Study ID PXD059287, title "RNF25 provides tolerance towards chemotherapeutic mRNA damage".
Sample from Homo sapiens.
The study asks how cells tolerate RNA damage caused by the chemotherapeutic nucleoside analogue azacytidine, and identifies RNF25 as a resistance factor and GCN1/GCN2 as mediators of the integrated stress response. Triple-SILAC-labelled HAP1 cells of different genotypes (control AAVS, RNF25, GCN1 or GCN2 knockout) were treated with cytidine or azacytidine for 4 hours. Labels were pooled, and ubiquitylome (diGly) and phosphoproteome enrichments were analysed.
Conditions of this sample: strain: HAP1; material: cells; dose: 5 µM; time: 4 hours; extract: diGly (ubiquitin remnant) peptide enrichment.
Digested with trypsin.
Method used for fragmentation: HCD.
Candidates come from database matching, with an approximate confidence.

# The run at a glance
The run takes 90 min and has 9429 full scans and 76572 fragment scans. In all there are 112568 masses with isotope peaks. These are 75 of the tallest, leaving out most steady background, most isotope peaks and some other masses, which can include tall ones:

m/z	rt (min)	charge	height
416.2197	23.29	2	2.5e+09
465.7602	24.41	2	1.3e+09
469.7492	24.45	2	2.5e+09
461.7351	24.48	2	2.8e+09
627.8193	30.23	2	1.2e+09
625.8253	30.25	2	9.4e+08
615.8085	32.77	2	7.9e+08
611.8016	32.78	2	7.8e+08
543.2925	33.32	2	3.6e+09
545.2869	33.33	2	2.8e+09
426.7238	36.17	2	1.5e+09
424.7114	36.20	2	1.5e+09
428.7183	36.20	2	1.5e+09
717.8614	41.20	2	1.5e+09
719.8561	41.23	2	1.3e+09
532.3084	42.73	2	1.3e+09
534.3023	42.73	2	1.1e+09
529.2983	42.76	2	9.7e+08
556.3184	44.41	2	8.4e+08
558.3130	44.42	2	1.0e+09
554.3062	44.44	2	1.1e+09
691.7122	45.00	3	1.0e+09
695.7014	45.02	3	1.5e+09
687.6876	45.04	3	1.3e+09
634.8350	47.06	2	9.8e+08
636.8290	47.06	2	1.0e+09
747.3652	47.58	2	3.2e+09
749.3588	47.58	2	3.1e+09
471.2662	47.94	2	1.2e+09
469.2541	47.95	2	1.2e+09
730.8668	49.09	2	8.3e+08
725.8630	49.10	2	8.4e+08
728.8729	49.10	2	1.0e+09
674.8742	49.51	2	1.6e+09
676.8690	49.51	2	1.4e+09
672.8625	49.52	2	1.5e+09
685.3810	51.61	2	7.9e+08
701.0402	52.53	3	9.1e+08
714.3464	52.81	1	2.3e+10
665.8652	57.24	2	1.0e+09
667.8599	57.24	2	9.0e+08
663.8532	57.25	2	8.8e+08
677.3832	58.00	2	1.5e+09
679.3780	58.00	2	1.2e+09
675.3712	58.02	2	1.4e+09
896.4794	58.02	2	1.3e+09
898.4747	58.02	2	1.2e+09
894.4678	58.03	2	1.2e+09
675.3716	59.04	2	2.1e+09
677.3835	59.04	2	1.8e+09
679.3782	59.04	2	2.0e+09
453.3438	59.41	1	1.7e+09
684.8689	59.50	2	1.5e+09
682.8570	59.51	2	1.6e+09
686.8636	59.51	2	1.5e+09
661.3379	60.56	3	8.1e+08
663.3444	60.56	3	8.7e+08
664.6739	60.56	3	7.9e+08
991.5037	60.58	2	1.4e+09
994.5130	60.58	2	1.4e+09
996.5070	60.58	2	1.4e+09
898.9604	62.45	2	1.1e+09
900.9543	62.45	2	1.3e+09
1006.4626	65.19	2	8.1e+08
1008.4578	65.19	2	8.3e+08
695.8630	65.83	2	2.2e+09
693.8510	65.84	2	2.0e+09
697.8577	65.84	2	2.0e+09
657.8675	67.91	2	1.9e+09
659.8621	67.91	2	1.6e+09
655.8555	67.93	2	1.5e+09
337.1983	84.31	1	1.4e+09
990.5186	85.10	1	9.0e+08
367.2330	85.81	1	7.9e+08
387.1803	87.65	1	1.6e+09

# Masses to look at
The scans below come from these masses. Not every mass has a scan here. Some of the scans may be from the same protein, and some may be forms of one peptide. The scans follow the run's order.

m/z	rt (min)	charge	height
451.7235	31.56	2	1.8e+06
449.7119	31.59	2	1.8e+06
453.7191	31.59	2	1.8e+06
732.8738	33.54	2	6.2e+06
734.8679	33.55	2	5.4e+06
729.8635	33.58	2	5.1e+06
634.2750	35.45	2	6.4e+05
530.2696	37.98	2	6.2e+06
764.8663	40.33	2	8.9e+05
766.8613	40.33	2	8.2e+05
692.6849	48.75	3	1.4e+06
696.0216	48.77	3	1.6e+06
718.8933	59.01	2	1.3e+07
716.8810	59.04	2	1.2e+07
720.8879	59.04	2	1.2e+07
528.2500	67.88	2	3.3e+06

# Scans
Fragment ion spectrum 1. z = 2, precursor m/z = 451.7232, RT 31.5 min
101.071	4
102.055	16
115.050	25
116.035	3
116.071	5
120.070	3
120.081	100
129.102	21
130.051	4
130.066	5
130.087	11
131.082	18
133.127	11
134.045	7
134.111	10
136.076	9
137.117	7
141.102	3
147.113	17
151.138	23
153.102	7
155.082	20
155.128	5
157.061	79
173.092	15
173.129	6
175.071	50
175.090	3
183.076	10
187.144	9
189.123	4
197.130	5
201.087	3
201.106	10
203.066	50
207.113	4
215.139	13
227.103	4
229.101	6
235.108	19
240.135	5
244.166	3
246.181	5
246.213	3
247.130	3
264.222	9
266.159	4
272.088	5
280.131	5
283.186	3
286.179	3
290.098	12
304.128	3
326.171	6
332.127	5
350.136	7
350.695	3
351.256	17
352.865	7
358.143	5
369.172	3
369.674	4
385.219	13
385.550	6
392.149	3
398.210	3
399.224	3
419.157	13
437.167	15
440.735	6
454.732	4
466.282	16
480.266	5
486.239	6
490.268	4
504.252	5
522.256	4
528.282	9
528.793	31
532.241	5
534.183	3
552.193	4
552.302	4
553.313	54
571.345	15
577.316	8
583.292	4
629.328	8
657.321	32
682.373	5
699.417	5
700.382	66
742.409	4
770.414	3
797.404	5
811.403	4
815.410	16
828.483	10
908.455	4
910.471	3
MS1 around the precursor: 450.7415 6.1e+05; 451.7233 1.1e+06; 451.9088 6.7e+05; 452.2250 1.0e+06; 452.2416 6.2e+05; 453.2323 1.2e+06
Explained peaks: immonium F 120.081, y1-H2O 133.127, y1-NH3 134.111, y1 151.138, a2 175.071, b2 203.066, internal-FS-CO 207.113, internal-FS 235.108, y2-H2O 246.213, y2 264.222, internal-SDS-H2O 272.088, internal-SDS 290.098, b3-H2O 332.127, b3 350.136, y6++ 350.695, y3 351.256, b4-H2O 419.157, b4 437.167, y4 466.282, b5-H2O 534.183, b5 552.193, y5 553.313, y6-H2O 682.373, y6 700.382, y7-H2O 797.404, y7 815.410
Possible identities:
1. SDFSDSIK(+4) | high
Protein: Transport and Golgi organization protein 1 homolog (MIA3, Q5JRA6)

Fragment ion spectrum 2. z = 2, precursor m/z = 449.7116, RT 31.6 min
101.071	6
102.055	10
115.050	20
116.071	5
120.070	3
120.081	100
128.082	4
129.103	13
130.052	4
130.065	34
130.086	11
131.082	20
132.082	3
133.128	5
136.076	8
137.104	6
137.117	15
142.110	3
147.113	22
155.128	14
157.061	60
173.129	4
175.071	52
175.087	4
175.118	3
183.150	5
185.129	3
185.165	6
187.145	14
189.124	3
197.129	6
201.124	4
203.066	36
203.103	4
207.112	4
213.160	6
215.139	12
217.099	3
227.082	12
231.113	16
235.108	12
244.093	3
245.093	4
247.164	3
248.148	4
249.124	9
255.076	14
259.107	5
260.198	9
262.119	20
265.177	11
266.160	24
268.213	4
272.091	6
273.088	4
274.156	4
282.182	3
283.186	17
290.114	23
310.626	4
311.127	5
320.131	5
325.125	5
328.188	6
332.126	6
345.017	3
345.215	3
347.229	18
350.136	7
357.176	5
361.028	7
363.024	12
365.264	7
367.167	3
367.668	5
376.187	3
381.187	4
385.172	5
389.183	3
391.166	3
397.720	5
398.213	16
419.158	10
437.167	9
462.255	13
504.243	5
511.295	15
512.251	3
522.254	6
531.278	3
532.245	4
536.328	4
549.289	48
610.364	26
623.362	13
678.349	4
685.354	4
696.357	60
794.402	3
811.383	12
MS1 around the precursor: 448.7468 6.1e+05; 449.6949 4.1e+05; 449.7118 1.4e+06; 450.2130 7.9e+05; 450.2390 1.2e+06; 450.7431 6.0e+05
Relative to scan 1, the neutral mass is about 4.02 Da lighter. The peaks in common include scan 1's b2, b3 and b4. Shifted by that mass: scan 1's y1 to 147.113, y2 to 260.198, y3 to 347.229, y4 to 462.255, y5 to 549.289.
Explained peaks: immonium F 120.081, y1-H2O 129.103, y1-NH3 130.086, y1 147.113, a2 175.071, b2 203.066, y2 260.198, b3-H2O 332.126, y3 347.229, b3 350.136, b4-H2O 419.158, b4 437.167, y4 462.255, y5-H2O 531.278, y5 549.289, y6-H2O 678.349, y6 696.357, y7 811.383
Possible identities:
1. SDFSDSIK | high
Protein: Transport and Golgi organization protein 1 homolog (MIA3, Q5JRA6)

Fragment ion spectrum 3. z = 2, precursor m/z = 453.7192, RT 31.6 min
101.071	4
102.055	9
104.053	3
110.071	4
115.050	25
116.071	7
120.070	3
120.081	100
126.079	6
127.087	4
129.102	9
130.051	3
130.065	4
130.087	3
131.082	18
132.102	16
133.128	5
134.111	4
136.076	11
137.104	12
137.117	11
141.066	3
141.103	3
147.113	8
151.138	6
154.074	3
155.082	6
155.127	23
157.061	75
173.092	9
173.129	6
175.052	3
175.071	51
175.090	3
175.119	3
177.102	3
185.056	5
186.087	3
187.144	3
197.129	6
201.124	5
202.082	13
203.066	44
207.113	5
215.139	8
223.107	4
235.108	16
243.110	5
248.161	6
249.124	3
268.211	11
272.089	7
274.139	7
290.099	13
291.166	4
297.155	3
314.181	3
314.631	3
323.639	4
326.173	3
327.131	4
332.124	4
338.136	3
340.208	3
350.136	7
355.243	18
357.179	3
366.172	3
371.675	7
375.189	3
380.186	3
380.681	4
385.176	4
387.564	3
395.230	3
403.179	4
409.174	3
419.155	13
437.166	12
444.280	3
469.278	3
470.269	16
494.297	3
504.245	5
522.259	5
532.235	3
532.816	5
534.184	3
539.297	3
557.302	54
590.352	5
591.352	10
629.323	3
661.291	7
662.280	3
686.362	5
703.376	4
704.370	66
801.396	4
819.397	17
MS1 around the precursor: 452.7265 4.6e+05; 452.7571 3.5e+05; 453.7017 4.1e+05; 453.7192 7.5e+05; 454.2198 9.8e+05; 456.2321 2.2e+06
Against scan 2, the neutral mass is about 8.02 Da heavier. Recurring here: scan 2's b2, b3 and b4. Shifted by that mass: that scan's y1 to 155.127, y2 to 268.211, y3 to 355.243, y4 to 470.269, y5 to 557.302.
Explained peaks: immonium F 120.081, y1-H2O 137.117, y1 155.127, internal-SI-CO 173.129, a2 175.071, b2-H2O 185.056, internal-SI 201.124, b2 203.066, internal-FS-CO 207.113, internal-FS 235.108, y2 268.211, internal-SDS-H2O 272.089, internal-SDS 290.099, b3-H2O 332.124, b3 350.136, y3 355.243, internal-SDSI 403.179, a4 409.174, b4-H2O 419.155, b4 437.166, y4 470.269, b5-H2O 534.184, y5-H2O 539.297, y5 557.302, y6-H2O 686.362, y6 704.370, y7 819.397
Possible identities:
1. SDFSDSIK(+8) | high
Protein: Transport and Golgi organization protein 1 homolog (MIA3, Q5JRA6)

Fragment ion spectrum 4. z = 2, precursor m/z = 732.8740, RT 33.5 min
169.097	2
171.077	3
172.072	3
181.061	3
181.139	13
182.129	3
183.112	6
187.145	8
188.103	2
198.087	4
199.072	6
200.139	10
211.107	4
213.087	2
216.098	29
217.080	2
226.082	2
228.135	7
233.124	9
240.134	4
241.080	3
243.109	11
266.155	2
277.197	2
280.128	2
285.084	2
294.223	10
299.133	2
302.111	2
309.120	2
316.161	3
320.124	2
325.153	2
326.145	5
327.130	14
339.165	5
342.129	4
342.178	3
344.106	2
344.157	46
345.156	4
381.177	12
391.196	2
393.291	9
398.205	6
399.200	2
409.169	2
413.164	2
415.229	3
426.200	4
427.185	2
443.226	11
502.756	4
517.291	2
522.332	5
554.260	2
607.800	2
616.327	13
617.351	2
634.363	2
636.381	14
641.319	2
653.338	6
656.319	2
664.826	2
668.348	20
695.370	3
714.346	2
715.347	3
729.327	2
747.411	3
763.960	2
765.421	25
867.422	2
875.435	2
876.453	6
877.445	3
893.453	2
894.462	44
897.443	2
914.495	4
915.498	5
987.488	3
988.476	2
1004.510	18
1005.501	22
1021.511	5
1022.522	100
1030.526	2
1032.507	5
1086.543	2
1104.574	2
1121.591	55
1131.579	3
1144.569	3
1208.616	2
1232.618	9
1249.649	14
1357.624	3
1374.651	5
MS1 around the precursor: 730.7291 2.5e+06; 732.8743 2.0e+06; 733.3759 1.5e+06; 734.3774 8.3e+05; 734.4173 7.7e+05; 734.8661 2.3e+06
Explained peaks: y1 181.139, a2 188.103, b2-H2O 198.087, b2-NH3 199.072, internal-QV-CO 200.139, b2 216.098, internal-QV 228.135, internal-NQ 243.109, y2-NH3 277.197, y2 294.223, a3 316.161, b3-H2O 326.145, b3-NH3 327.130, internal-NQV 342.178, b3 344.157, y3 393.291, a4 415.229, b4-NH3 426.200, b4 443.226, y8-H2O++ 502.756, y4 522.332, b5-NH3 554.260, y10-H2O++ 616.327, y5 636.381, y6-H2O 747.411, y6 765.421, y7-H2O 876.453, y7-NH3 877.445, y7 894.462, y8-H2O 1004.510, y8-NH3 1005.501, y8 1022.522, y9-NH3 1104.574, y9 1121.591, y10-NH3 1232.618, y10 1249.649
Possible identities:
1. TNQVQEENEVLR(+6) | high
Protein: WD repeat-containing protein 91 (WDR91, A4D1P6)

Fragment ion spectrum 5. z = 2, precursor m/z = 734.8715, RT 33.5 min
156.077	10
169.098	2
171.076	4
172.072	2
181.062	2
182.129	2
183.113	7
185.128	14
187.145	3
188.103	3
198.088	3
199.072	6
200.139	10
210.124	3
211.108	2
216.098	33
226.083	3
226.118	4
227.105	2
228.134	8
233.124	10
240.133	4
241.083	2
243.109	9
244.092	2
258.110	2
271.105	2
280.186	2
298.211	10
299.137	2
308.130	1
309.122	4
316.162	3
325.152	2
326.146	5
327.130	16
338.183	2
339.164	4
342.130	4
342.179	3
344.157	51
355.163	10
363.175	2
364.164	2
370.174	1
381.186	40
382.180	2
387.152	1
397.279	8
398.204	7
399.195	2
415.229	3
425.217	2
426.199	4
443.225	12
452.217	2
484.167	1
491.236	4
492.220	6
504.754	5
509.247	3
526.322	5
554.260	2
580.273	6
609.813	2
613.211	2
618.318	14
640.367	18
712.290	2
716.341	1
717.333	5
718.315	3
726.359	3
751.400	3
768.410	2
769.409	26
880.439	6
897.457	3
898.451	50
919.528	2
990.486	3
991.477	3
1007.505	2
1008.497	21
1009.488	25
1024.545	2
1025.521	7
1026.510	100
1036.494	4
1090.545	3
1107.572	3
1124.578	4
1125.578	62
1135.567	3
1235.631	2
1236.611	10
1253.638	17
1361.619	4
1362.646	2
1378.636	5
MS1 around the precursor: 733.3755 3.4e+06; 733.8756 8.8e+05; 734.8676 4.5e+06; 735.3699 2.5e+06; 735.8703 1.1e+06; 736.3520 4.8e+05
Compared with scan 4, the neutral mass is about 3.99 Da heavier. The peaks in common include scan 4's b2, b3 and b4. Moved by the same mass: that scan's y1 to 185.128, y2 to 298.211, y3 to 397.279, y4 to 526.322, y5 to 640.367.
Explained peaks: y1 185.128, a2 188.103, b2-H2O 198.088, b2-NH3 199.072, internal-QV-CO 200.139, b2 216.098, internal-EN-H2O 226.083, internal-QV 228.134, internal-NQ 243.109, internal-EN 244.092, internal-QE 258.110, y2 298.211, a3 316.162, b3-H2O 326.146, b3-NH3 327.130, internal-NQV 342.179, b3 344.157, internal-QEE 387.152, y3 397.279, a4 415.229, b4-H2O 425.217, b4-NH3 426.199, b4 443.225, y8-H2O++ 504.754, y4 526.322, b5-NH3 554.260, y10-H2O++ 618.318, y5 640.367, p-NH3++ 726.359, y6-H2O 751.400, y6 769.409, y7-H2O 880.439, y7 898.451, y8-H2O 1008.497, y8-NH3 1009.488, y8 1026.510, y9-H2O 1107.572, y9 1125.578, y10-H2O 1235.631, y10-NH3 1236.611, y10 1253.638
Possible identities:
1. TNQVQEENEVLR(+10) | high
Protein: WD repeat-containing protein 91 (WDR91, A4D1P6)

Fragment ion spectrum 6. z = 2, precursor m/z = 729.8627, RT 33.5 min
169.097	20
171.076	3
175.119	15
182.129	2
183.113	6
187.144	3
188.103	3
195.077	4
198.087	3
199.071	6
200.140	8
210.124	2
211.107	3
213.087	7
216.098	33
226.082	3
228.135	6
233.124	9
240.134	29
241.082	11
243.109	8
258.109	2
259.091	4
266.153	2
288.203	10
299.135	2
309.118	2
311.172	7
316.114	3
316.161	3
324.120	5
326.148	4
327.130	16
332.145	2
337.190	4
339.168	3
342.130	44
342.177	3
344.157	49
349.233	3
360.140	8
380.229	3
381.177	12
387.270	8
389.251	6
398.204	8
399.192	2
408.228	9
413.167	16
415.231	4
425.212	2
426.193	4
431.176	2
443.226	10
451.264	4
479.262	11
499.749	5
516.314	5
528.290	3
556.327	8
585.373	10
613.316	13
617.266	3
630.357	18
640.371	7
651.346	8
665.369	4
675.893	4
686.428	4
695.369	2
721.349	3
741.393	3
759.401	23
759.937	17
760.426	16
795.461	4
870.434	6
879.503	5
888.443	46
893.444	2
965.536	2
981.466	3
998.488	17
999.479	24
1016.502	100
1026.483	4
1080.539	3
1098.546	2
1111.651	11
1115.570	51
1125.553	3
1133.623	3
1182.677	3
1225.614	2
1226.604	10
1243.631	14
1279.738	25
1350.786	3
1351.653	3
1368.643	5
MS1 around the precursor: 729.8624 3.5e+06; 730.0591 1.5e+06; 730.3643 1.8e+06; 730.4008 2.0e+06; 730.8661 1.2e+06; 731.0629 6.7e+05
Compared with scan 4, the neutral mass is about 6.02 Da lighter. Shared peaks include scan 4's b2, b3 and b4. Moved by the same mass: scan 4's y1 to 175.119, y2 to 288.203, y3 to 387.270, y4 to 516.314, y5 to 630.357.
Explained peaks: y1 175.119, a2 188.103, b2-H2O 198.087, b2-NH3 199.071, internal-QV-CO 200.140, b2 216.098, internal-QV 228.135, internal-EE-H2O 241.082, internal-NQ 243.109, internal-QE 258.109, internal-EE 259.091, y2 288.203, a3 316.161, b3-H2O 326.148, b3-NH3 327.130, internal-NQV 342.177, b3 344.157, y3 387.270, a4 415.231, b4-H2O 425.212, b4 443.226, y8-H2O++ 499.749, y4 516.314, y10-H2O++ 613.316, y5 630.357, p-NH3++ 721.349, y6-H2O 741.393, y6 759.401, y7-H2O 870.434, y7 888.443, y8-H2O 998.488, y8-NH3 999.479, y8 1016.502, y9-NH3 1098.546, y9 1115.570, y10-H2O 1225.614, y10-NH3 1226.604, y10 1243.631
Possible identities:
1. TNQVQEENEVLR | high
Protein: WD repeat-containing protein 91 (WDR91, A4D1P6)

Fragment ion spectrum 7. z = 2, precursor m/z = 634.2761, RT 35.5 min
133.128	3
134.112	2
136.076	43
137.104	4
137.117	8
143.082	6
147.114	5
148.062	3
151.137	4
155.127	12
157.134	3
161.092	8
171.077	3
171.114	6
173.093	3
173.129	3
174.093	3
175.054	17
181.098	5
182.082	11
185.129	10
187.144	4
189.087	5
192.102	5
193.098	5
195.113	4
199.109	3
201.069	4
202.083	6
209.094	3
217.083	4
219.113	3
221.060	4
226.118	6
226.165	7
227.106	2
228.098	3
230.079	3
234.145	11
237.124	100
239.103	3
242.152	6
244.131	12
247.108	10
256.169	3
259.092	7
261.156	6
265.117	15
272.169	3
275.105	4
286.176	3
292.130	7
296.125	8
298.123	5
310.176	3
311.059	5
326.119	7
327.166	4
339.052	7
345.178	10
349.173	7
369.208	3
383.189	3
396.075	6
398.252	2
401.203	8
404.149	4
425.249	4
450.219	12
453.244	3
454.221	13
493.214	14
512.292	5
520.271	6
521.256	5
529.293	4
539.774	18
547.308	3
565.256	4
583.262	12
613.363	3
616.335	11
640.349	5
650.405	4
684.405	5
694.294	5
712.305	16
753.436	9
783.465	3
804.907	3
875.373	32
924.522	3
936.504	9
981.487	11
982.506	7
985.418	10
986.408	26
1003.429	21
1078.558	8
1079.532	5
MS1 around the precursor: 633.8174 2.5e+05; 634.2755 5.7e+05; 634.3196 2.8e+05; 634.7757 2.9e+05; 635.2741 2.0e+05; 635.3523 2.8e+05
Explained peaks: immonium Y 136.076, y1-H2O 137.117, y1 155.127, y2 226.165, a2 237.124, b2-H2O 247.108, internal-EE 259.092, b2 265.117, internal-YQ 292.130, y3 454.221, y7-H2O++ 493.214, y4-H2O 565.256, y4 583.262, y5-H2O 694.294, y5 712.305, y6 875.373, y7-H2O 985.418, y7-NH3 986.408, y7 1003.429
Possible identities:
1. TYQYEEC[+125.0477]AK[+8.0142] | fairly high
Protein: Zinc finger protein 658 (ZNF658, Q5TYW1) (or a close relative)

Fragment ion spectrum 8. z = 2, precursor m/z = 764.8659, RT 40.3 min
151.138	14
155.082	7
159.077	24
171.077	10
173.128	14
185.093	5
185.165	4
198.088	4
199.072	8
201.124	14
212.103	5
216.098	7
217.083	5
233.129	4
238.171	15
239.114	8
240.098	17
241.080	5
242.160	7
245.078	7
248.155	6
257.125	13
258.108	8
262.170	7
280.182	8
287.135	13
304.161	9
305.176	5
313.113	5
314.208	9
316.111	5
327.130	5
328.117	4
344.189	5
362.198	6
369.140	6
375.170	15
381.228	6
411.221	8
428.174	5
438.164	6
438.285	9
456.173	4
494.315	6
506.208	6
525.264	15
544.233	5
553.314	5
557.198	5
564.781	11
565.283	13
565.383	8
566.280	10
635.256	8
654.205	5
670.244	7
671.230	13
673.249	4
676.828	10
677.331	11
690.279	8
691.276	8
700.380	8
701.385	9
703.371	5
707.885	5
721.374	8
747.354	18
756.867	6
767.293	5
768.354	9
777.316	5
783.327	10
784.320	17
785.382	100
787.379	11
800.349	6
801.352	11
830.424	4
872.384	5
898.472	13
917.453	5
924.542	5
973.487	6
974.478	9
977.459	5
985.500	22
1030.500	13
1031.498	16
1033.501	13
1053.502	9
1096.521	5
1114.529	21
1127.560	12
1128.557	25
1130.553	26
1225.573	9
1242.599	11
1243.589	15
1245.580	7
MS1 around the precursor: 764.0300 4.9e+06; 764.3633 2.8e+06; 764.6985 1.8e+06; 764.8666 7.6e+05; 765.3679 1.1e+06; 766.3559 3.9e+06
Explained peaks: y1 151.138, b2 159.077, y2-H2O 262.170, y2 280.182, b3 287.135, internal-PYN 375.170, y3 411.221, internal-PYNM 506.208, y4 525.264, b5 544.233, y11-H2O++ 676.828, y11-H2O++ isotope 677.331, y6-NH3 768.354, y6 785.382, y7 898.472, y8 985.500, y9-H2O 1096.521, y9 1114.529, y10-NH3 1225.573, y10 1242.599
Possible identities:
1. SAQQESLPYNMEK(+4) | high
Protein: Transport and Golgi organization protein 1 homolog (MIA3, Q5JRA6)

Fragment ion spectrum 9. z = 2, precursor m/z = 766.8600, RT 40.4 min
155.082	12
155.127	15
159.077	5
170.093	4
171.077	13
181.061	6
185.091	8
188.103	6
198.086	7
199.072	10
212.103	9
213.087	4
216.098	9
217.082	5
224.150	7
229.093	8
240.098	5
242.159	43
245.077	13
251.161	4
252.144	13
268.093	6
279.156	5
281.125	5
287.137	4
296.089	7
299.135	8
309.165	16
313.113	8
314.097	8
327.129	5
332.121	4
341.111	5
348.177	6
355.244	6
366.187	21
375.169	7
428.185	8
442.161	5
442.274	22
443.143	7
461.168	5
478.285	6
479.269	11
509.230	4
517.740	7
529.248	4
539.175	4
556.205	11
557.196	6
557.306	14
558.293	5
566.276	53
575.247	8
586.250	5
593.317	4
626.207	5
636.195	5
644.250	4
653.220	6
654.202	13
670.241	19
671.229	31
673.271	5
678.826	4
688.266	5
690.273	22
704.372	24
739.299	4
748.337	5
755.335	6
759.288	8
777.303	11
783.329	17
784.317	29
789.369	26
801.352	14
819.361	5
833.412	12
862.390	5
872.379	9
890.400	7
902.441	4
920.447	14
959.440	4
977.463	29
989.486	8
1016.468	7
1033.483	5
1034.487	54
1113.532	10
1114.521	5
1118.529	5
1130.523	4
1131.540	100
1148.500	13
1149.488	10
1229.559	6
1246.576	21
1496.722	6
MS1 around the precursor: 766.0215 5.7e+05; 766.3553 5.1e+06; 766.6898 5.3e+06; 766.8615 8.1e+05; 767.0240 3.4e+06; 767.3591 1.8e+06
Relative to scan 8, this peptide measures about 3.99 Da heavier. Recurring here: scan 8's b2 and b3. Moved by the same mass: scan 8's y1 to 155.127, y4 to 529.248, y6 to 789.369, y7 to 902.441, y8 to 989.486.
Explained peaks: y1 155.127, b2 159.077, b3 287.137, y4 529.248, y11-H2O++ 678.826, y6 789.369, y7 902.441, y8 989.486, b10 1118.529, y10-NH3 1229.559, y10 1246.576
Possible identities:
1. SAQQESLPYNMEK(+8) | fairly high
Protein: Transport and Golgi organization protein 1 homolog (MIA3, Q5JRA6)

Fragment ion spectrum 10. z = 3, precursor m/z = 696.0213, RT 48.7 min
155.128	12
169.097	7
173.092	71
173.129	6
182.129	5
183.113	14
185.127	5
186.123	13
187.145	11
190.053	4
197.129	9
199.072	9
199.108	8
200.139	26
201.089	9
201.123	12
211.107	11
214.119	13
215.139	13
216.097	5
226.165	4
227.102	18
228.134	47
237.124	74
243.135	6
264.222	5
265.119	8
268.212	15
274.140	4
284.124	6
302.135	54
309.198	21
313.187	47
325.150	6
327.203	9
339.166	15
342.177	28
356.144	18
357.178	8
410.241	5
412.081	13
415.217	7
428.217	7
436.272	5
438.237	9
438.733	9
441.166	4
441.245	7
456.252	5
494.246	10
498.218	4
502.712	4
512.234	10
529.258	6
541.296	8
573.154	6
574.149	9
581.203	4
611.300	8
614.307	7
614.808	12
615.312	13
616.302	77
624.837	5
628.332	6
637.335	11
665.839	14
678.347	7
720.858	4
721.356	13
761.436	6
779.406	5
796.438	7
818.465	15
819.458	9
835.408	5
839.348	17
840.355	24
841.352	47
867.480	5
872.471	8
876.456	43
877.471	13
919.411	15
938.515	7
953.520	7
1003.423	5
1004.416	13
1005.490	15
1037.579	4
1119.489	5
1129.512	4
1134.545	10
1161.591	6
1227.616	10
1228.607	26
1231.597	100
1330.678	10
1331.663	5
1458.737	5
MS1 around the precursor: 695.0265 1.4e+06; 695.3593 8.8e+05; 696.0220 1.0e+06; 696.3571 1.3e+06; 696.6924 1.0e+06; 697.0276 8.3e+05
Explained peaks: b2 173.092, y1 185.127, a3 274.140, b3-H2O 284.124, b3 302.135, y2 313.187, internal-LNV 327.203, internal-ELN-H2O 339.166, internal-NVQ 342.177, internal-PEE 356.144, internal-ELN 357.178, b4 415.217, y3 428.217, y7++ 438.733, internal-NVQV 441.245, y8-H2O++ 494.246, b5-NH3 512.234, b5 529.258, y4 541.296, b6-NH3 611.300, y10++ 616.302, b6 628.332, y11++ 665.839, y5 678.347, y12-H2O++ 720.858, y12-NH3++ 721.356, y6 779.406, y7 876.456, y8 1005.490, y9 1134.545, y10 1231.597, y11 1330.678, y12 1458.737
Possible identities:
1. TAELNVQVPEEPTHLDQR(+10) | high
Protein: Transport and Golgi organization protein 1 homolog (MIA3, Q5JRA6)

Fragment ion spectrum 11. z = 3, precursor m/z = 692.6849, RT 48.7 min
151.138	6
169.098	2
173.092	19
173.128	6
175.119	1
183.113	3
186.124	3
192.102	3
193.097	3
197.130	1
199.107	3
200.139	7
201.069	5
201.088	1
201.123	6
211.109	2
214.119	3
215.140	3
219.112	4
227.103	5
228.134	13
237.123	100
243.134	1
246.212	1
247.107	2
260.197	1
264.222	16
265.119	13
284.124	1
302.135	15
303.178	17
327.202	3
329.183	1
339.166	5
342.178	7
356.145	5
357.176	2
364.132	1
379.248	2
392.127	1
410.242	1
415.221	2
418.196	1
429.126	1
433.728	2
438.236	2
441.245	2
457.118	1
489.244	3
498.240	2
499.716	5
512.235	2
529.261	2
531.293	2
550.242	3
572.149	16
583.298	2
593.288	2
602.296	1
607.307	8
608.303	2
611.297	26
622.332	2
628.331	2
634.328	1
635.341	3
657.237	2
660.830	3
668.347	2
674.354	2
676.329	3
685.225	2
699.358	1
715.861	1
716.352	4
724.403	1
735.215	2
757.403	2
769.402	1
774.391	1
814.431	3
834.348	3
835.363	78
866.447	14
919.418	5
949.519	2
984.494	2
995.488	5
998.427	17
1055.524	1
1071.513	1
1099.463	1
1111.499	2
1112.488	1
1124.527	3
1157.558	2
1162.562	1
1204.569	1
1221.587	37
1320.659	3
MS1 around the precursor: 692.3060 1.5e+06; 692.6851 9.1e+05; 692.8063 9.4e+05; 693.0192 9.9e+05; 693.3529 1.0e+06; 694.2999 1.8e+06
Against scan 10, the neutral mass is about 10.01 Da lighter. The peaks in common include that scan's b2, b3, b4, b5 and b6. Moved by the same mass: scan 10's y1 to 175.119, y2 to 303.178, y4 to 531.293, y5 to 668.347, y6 to 769.402.
Explained peaks: b2 173.092, y1 175.119, b3-H2O 284.124, b3 302.135, y2 303.178, internal-LNV 327.202, internal-ELN-H2O 339.166, internal-NVQ 342.178, internal-PEE 356.145, internal-ELN 357.176, b4 415.221, y7++ 433.728, internal-NVQV 441.245, y8-H2O++ 489.244, b5-NH3 512.235, b5 529.261, y4 531.293, y10-H2O++ 602.296, y10++ 611.297, b6 628.331, y11++ 660.830, y5 668.347, y12-H2O++ 715.861, y12-NH3++ 716.352, y6 769.402, y13++ 774.391, y7 866.447, y8 995.488, y9 1124.527, y10-NH3 1204.569, y10 1221.587, y11 1320.659
Possible identities:
1. TAELNVQVPEEPTHLDQR | high
Protein: Transport and Golgi organization protein 1 homolog (MIA3, Q5JRA6)

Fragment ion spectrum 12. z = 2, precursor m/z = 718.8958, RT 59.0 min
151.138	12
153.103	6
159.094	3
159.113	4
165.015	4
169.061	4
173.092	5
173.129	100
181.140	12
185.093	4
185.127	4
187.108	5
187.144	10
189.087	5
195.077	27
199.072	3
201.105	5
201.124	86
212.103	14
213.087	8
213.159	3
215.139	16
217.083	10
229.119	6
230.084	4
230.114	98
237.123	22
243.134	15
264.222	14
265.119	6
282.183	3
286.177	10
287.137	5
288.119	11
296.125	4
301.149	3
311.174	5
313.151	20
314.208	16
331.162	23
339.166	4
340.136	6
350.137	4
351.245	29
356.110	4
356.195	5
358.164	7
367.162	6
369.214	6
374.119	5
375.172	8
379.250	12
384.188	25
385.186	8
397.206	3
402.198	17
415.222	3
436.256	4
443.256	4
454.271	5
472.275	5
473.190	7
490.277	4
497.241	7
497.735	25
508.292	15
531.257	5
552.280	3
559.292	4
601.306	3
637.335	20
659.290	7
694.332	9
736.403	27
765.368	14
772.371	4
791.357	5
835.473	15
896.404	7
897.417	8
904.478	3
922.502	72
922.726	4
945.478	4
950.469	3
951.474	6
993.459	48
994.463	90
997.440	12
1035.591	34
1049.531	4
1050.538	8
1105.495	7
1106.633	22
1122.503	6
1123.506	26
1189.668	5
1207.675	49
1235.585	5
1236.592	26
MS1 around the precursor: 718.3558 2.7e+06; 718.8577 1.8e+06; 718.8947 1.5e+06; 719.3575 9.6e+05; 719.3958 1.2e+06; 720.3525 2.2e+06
Explained peaks: y1 151.138, b2-H2O 212.103, b2-NH3 213.087, b2 230.114, y2 264.222, internal-TAI 286.177, internal-QTA 301.149, b3-H2O 313.151, b3 331.162, internal-EED-H2O 356.110, internal-VEE 358.164, internal-EED 374.119, y3 379.250, b4-H2O 384.188, b4 402.198, internal-SVVE 415.222, internal-VEED 473.190, y4-H2O 490.277, y4 508.292, y5 637.335, y6 736.403, y7 835.473, y8 922.502, y9 1035.591, y10 1106.633, y11-H2O 1189.668, y11 1207.675
Possible identities:
1. TQTAISVVEEDLK(+4) | high
Protein: Transport and Golgi organization protein 1 homolog (MIA3, Q5JRA6)

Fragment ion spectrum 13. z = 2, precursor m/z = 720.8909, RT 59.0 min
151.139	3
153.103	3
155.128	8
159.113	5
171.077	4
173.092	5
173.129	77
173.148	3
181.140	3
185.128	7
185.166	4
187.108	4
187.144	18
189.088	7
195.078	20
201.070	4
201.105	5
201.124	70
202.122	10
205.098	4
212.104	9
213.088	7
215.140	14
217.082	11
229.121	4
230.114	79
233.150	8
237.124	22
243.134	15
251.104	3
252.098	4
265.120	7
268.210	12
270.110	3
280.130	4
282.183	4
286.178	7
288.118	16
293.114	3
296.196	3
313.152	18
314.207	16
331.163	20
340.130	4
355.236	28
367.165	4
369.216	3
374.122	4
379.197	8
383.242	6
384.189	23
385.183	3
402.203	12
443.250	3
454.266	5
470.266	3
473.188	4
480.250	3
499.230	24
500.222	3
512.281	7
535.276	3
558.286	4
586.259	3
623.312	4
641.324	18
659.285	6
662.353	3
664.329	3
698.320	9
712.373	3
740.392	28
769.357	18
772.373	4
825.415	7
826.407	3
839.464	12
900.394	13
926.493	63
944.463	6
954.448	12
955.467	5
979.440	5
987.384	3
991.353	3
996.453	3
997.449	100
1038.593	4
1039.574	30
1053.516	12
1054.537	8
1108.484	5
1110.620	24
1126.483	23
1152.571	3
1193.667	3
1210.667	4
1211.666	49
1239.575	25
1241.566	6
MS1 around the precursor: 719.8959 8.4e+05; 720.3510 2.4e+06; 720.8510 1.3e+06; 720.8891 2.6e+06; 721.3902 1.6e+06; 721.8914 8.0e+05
Against scan 12, the neutral mass is about 3.99 Da heavier. Shared peaks include that scan's b2, b3 and b4. Moved by the same mass: that scan's y1 to 155.128, y2 to 268.210, y3 to 383.242, y4 to 512.281, y5 to 641.324.
Explained peaks: y1 155.128, a2 202.122, b2-H2O 212.104, b2-NH3 213.088, b2 230.114, y2 268.210, internal-TAI 286.178, b3-H2O 313.152, b3 331.163, internal-EED 374.122, y3 383.242, b4-H2O 384.189, b4 402.203, internal-VEED 473.188, y4 512.281, y5-H2O 623.312, y5 641.324, p-NH3++ 712.373, y6 740.392, y7 839.464, y8 926.493, y9 1039.574, y10 1110.620, y11-H2O 1193.667, y11 1211.666
Possible identities:
1. TQTAISVVEEDLK(+8) | high
Protein: Transport and Golgi organization protein 1 homolog (MIA3, Q5JRA6)

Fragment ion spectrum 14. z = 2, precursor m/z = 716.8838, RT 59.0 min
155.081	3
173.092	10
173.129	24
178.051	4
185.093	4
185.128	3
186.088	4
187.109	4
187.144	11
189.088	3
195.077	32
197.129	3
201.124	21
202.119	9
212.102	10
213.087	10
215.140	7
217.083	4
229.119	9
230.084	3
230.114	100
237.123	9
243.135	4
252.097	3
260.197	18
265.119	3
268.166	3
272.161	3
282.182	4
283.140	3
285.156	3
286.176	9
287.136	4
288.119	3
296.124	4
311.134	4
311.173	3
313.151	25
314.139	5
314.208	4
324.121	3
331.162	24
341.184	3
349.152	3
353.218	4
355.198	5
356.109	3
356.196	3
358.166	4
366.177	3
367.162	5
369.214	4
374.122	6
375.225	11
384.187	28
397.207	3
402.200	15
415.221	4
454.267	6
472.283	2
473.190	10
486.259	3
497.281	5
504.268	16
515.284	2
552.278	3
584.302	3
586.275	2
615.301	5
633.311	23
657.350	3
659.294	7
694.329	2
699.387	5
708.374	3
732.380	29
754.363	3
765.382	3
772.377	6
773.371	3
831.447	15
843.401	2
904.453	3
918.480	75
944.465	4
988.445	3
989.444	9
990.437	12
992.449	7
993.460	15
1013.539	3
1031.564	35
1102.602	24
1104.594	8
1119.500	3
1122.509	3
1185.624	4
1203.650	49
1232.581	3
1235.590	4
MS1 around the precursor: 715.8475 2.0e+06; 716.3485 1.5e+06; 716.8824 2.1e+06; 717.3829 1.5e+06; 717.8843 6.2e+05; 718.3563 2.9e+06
Relative to scan 12, the neutral mass is about 4.02 Da lighter. The peaks in common include that scan's b2, b3 and b4. Shifted by that mass: scan 12's y2 to 260.197, y3 to 375.225, y4 to 504.268, y5 to 633.311, y6 to 732.380.
Explained peaks: internal-TA-H2O 155.081, internal-TA 173.092, internal-IS-CO 173.129, internal-AI 185.128, internal-SV 187.109, internal-IS 201.124, a2 202.119, b2-H2O 212.102, b2-NH3 213.087, internal-VE 229.119, b2 230.114, y2 260.197, internal-TAI-H2O 268.166, internal-AIS 272.161, internal-TAI 286.176, b3-H2O 313.151, b3-NH3 314.139, b3 331.162, internal-EED-H2O 356.109, internal-EED 374.122, y3 375.225, b4-H2O 384.187, b4 402.200, internal-SVVE 415.221, internal-VEED 473.190, y4-H2O 486.259, y4 504.268, b5 515.284, b6-H2O 584.302, y5-H2O 615.301, y5 633.311, y12-H2O++ 657.350, p-NH3++ 708.374, y6 732.380, y7 831.447, y8 918.480, y9 1031.564, y10 1102.602, y11 1203.650
Possible identities:
1. TQTAISVVEEDLK | high
Protein: Transport and Golgi organization protein 1 homolog (MIA3, Q5JRA6)

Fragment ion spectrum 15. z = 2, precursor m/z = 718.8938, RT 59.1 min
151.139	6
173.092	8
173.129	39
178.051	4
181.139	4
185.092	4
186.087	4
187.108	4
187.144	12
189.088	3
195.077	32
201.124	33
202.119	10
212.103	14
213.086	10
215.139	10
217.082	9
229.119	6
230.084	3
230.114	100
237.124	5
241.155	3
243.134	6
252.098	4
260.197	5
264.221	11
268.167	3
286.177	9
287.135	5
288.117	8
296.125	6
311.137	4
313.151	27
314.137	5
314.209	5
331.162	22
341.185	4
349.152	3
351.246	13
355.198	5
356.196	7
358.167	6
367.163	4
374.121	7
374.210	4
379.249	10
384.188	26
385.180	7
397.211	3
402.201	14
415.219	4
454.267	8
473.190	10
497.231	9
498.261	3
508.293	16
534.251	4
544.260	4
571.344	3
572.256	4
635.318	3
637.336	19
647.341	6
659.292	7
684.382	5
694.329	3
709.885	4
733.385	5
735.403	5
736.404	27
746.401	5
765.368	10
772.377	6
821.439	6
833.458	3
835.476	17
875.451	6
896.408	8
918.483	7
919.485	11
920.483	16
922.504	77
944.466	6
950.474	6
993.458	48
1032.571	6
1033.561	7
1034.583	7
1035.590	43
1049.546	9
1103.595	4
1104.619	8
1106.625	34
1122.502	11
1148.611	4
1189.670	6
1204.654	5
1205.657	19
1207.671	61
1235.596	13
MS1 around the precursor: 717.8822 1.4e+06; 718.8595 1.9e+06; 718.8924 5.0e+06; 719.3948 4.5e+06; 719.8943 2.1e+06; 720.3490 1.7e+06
The same precursor as scan 12 and at about the same time. The peaks in common include that scan's y4, y5, y6, y7, y8, y9, y10 and y11.
Explained peaks: y1 151.139, internal-TA 173.092, internal-IS-CO 173.129, internal-SV 187.108, internal-IS 201.124, a2 202.119, b2-H2O 212.103, b2-NH3 213.086, internal-VE 229.119, b2 230.114, y2 264.221, internal-TAI-H2O 268.167, internal-TAI 286.177, b3-H2O 313.151, b3-NH3 314.137, b3 331.162, internal-EED 374.121, y3 379.249, b4-H2O 384.188, b4 402.201, internal-SVVE 415.219, internal-VEED 473.190, b5-NH3 498.261, y4 508.293, y5 637.336, p-H2O++ 709.885, y6 736.404, y7 835.476, y8 922.504, y9 1035.590, y10 1106.625, y11-H2O 1189.670, y11 1207.671
Possible identities:
1. TQTAISVVEEDLK(+4) | high
Protein: Transport and Golgi organization protein 1 homolog (MIA3, Q5JRA6)

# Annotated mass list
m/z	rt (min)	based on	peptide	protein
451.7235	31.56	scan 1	SDFSDSIK(+4)	MIA3
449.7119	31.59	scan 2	SDFSDSIK	MIA3
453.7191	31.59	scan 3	SDFSDSIK(+8)	MIA3
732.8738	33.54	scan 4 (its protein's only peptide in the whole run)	TNQVQEENEVLR(+6)	WDR91 (rests on one peptide)
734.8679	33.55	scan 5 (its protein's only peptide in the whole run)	TNQVQEENEVLR(+10)	WDR91 (rests on one peptide)
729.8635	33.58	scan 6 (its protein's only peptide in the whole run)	TNQVQEENEVLR	WDR91 (rests on one peptide)
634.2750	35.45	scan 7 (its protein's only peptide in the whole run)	TYQYEEC[+125.0477]AK[+8.0142]	ZNF658 (or a close relative) (rests on one peptide)
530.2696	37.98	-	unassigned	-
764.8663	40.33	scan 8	SAQQESLPYNMEK(+4)	MIA3
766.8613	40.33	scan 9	SAQQESLPYNMEK(+8)	MIA3
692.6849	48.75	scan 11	TAELNVQVPEEPTHLDQR	MIA3
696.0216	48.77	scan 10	TAELNVQVPEEPTHLDQR(+10)	MIA3
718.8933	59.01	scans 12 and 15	TQTAISVVEEDLK(+4)	MIA3
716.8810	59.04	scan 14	TQTAISVVEEDLK	MIA3
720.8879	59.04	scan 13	TQTAISVVEEDLK(+8)	MIA3
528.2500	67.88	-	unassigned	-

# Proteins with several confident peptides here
- Scans 1, 2, 3, 8, 9, 10, 11, 12, 13, 14 and 15: 4 peptides of Transport and Golgi organization protein 1 homolog (MIA3, Q5JRA6). These scans cover residues 828-835, 961-973, 1071-1088 and 1460-1472 of its 1907 residues.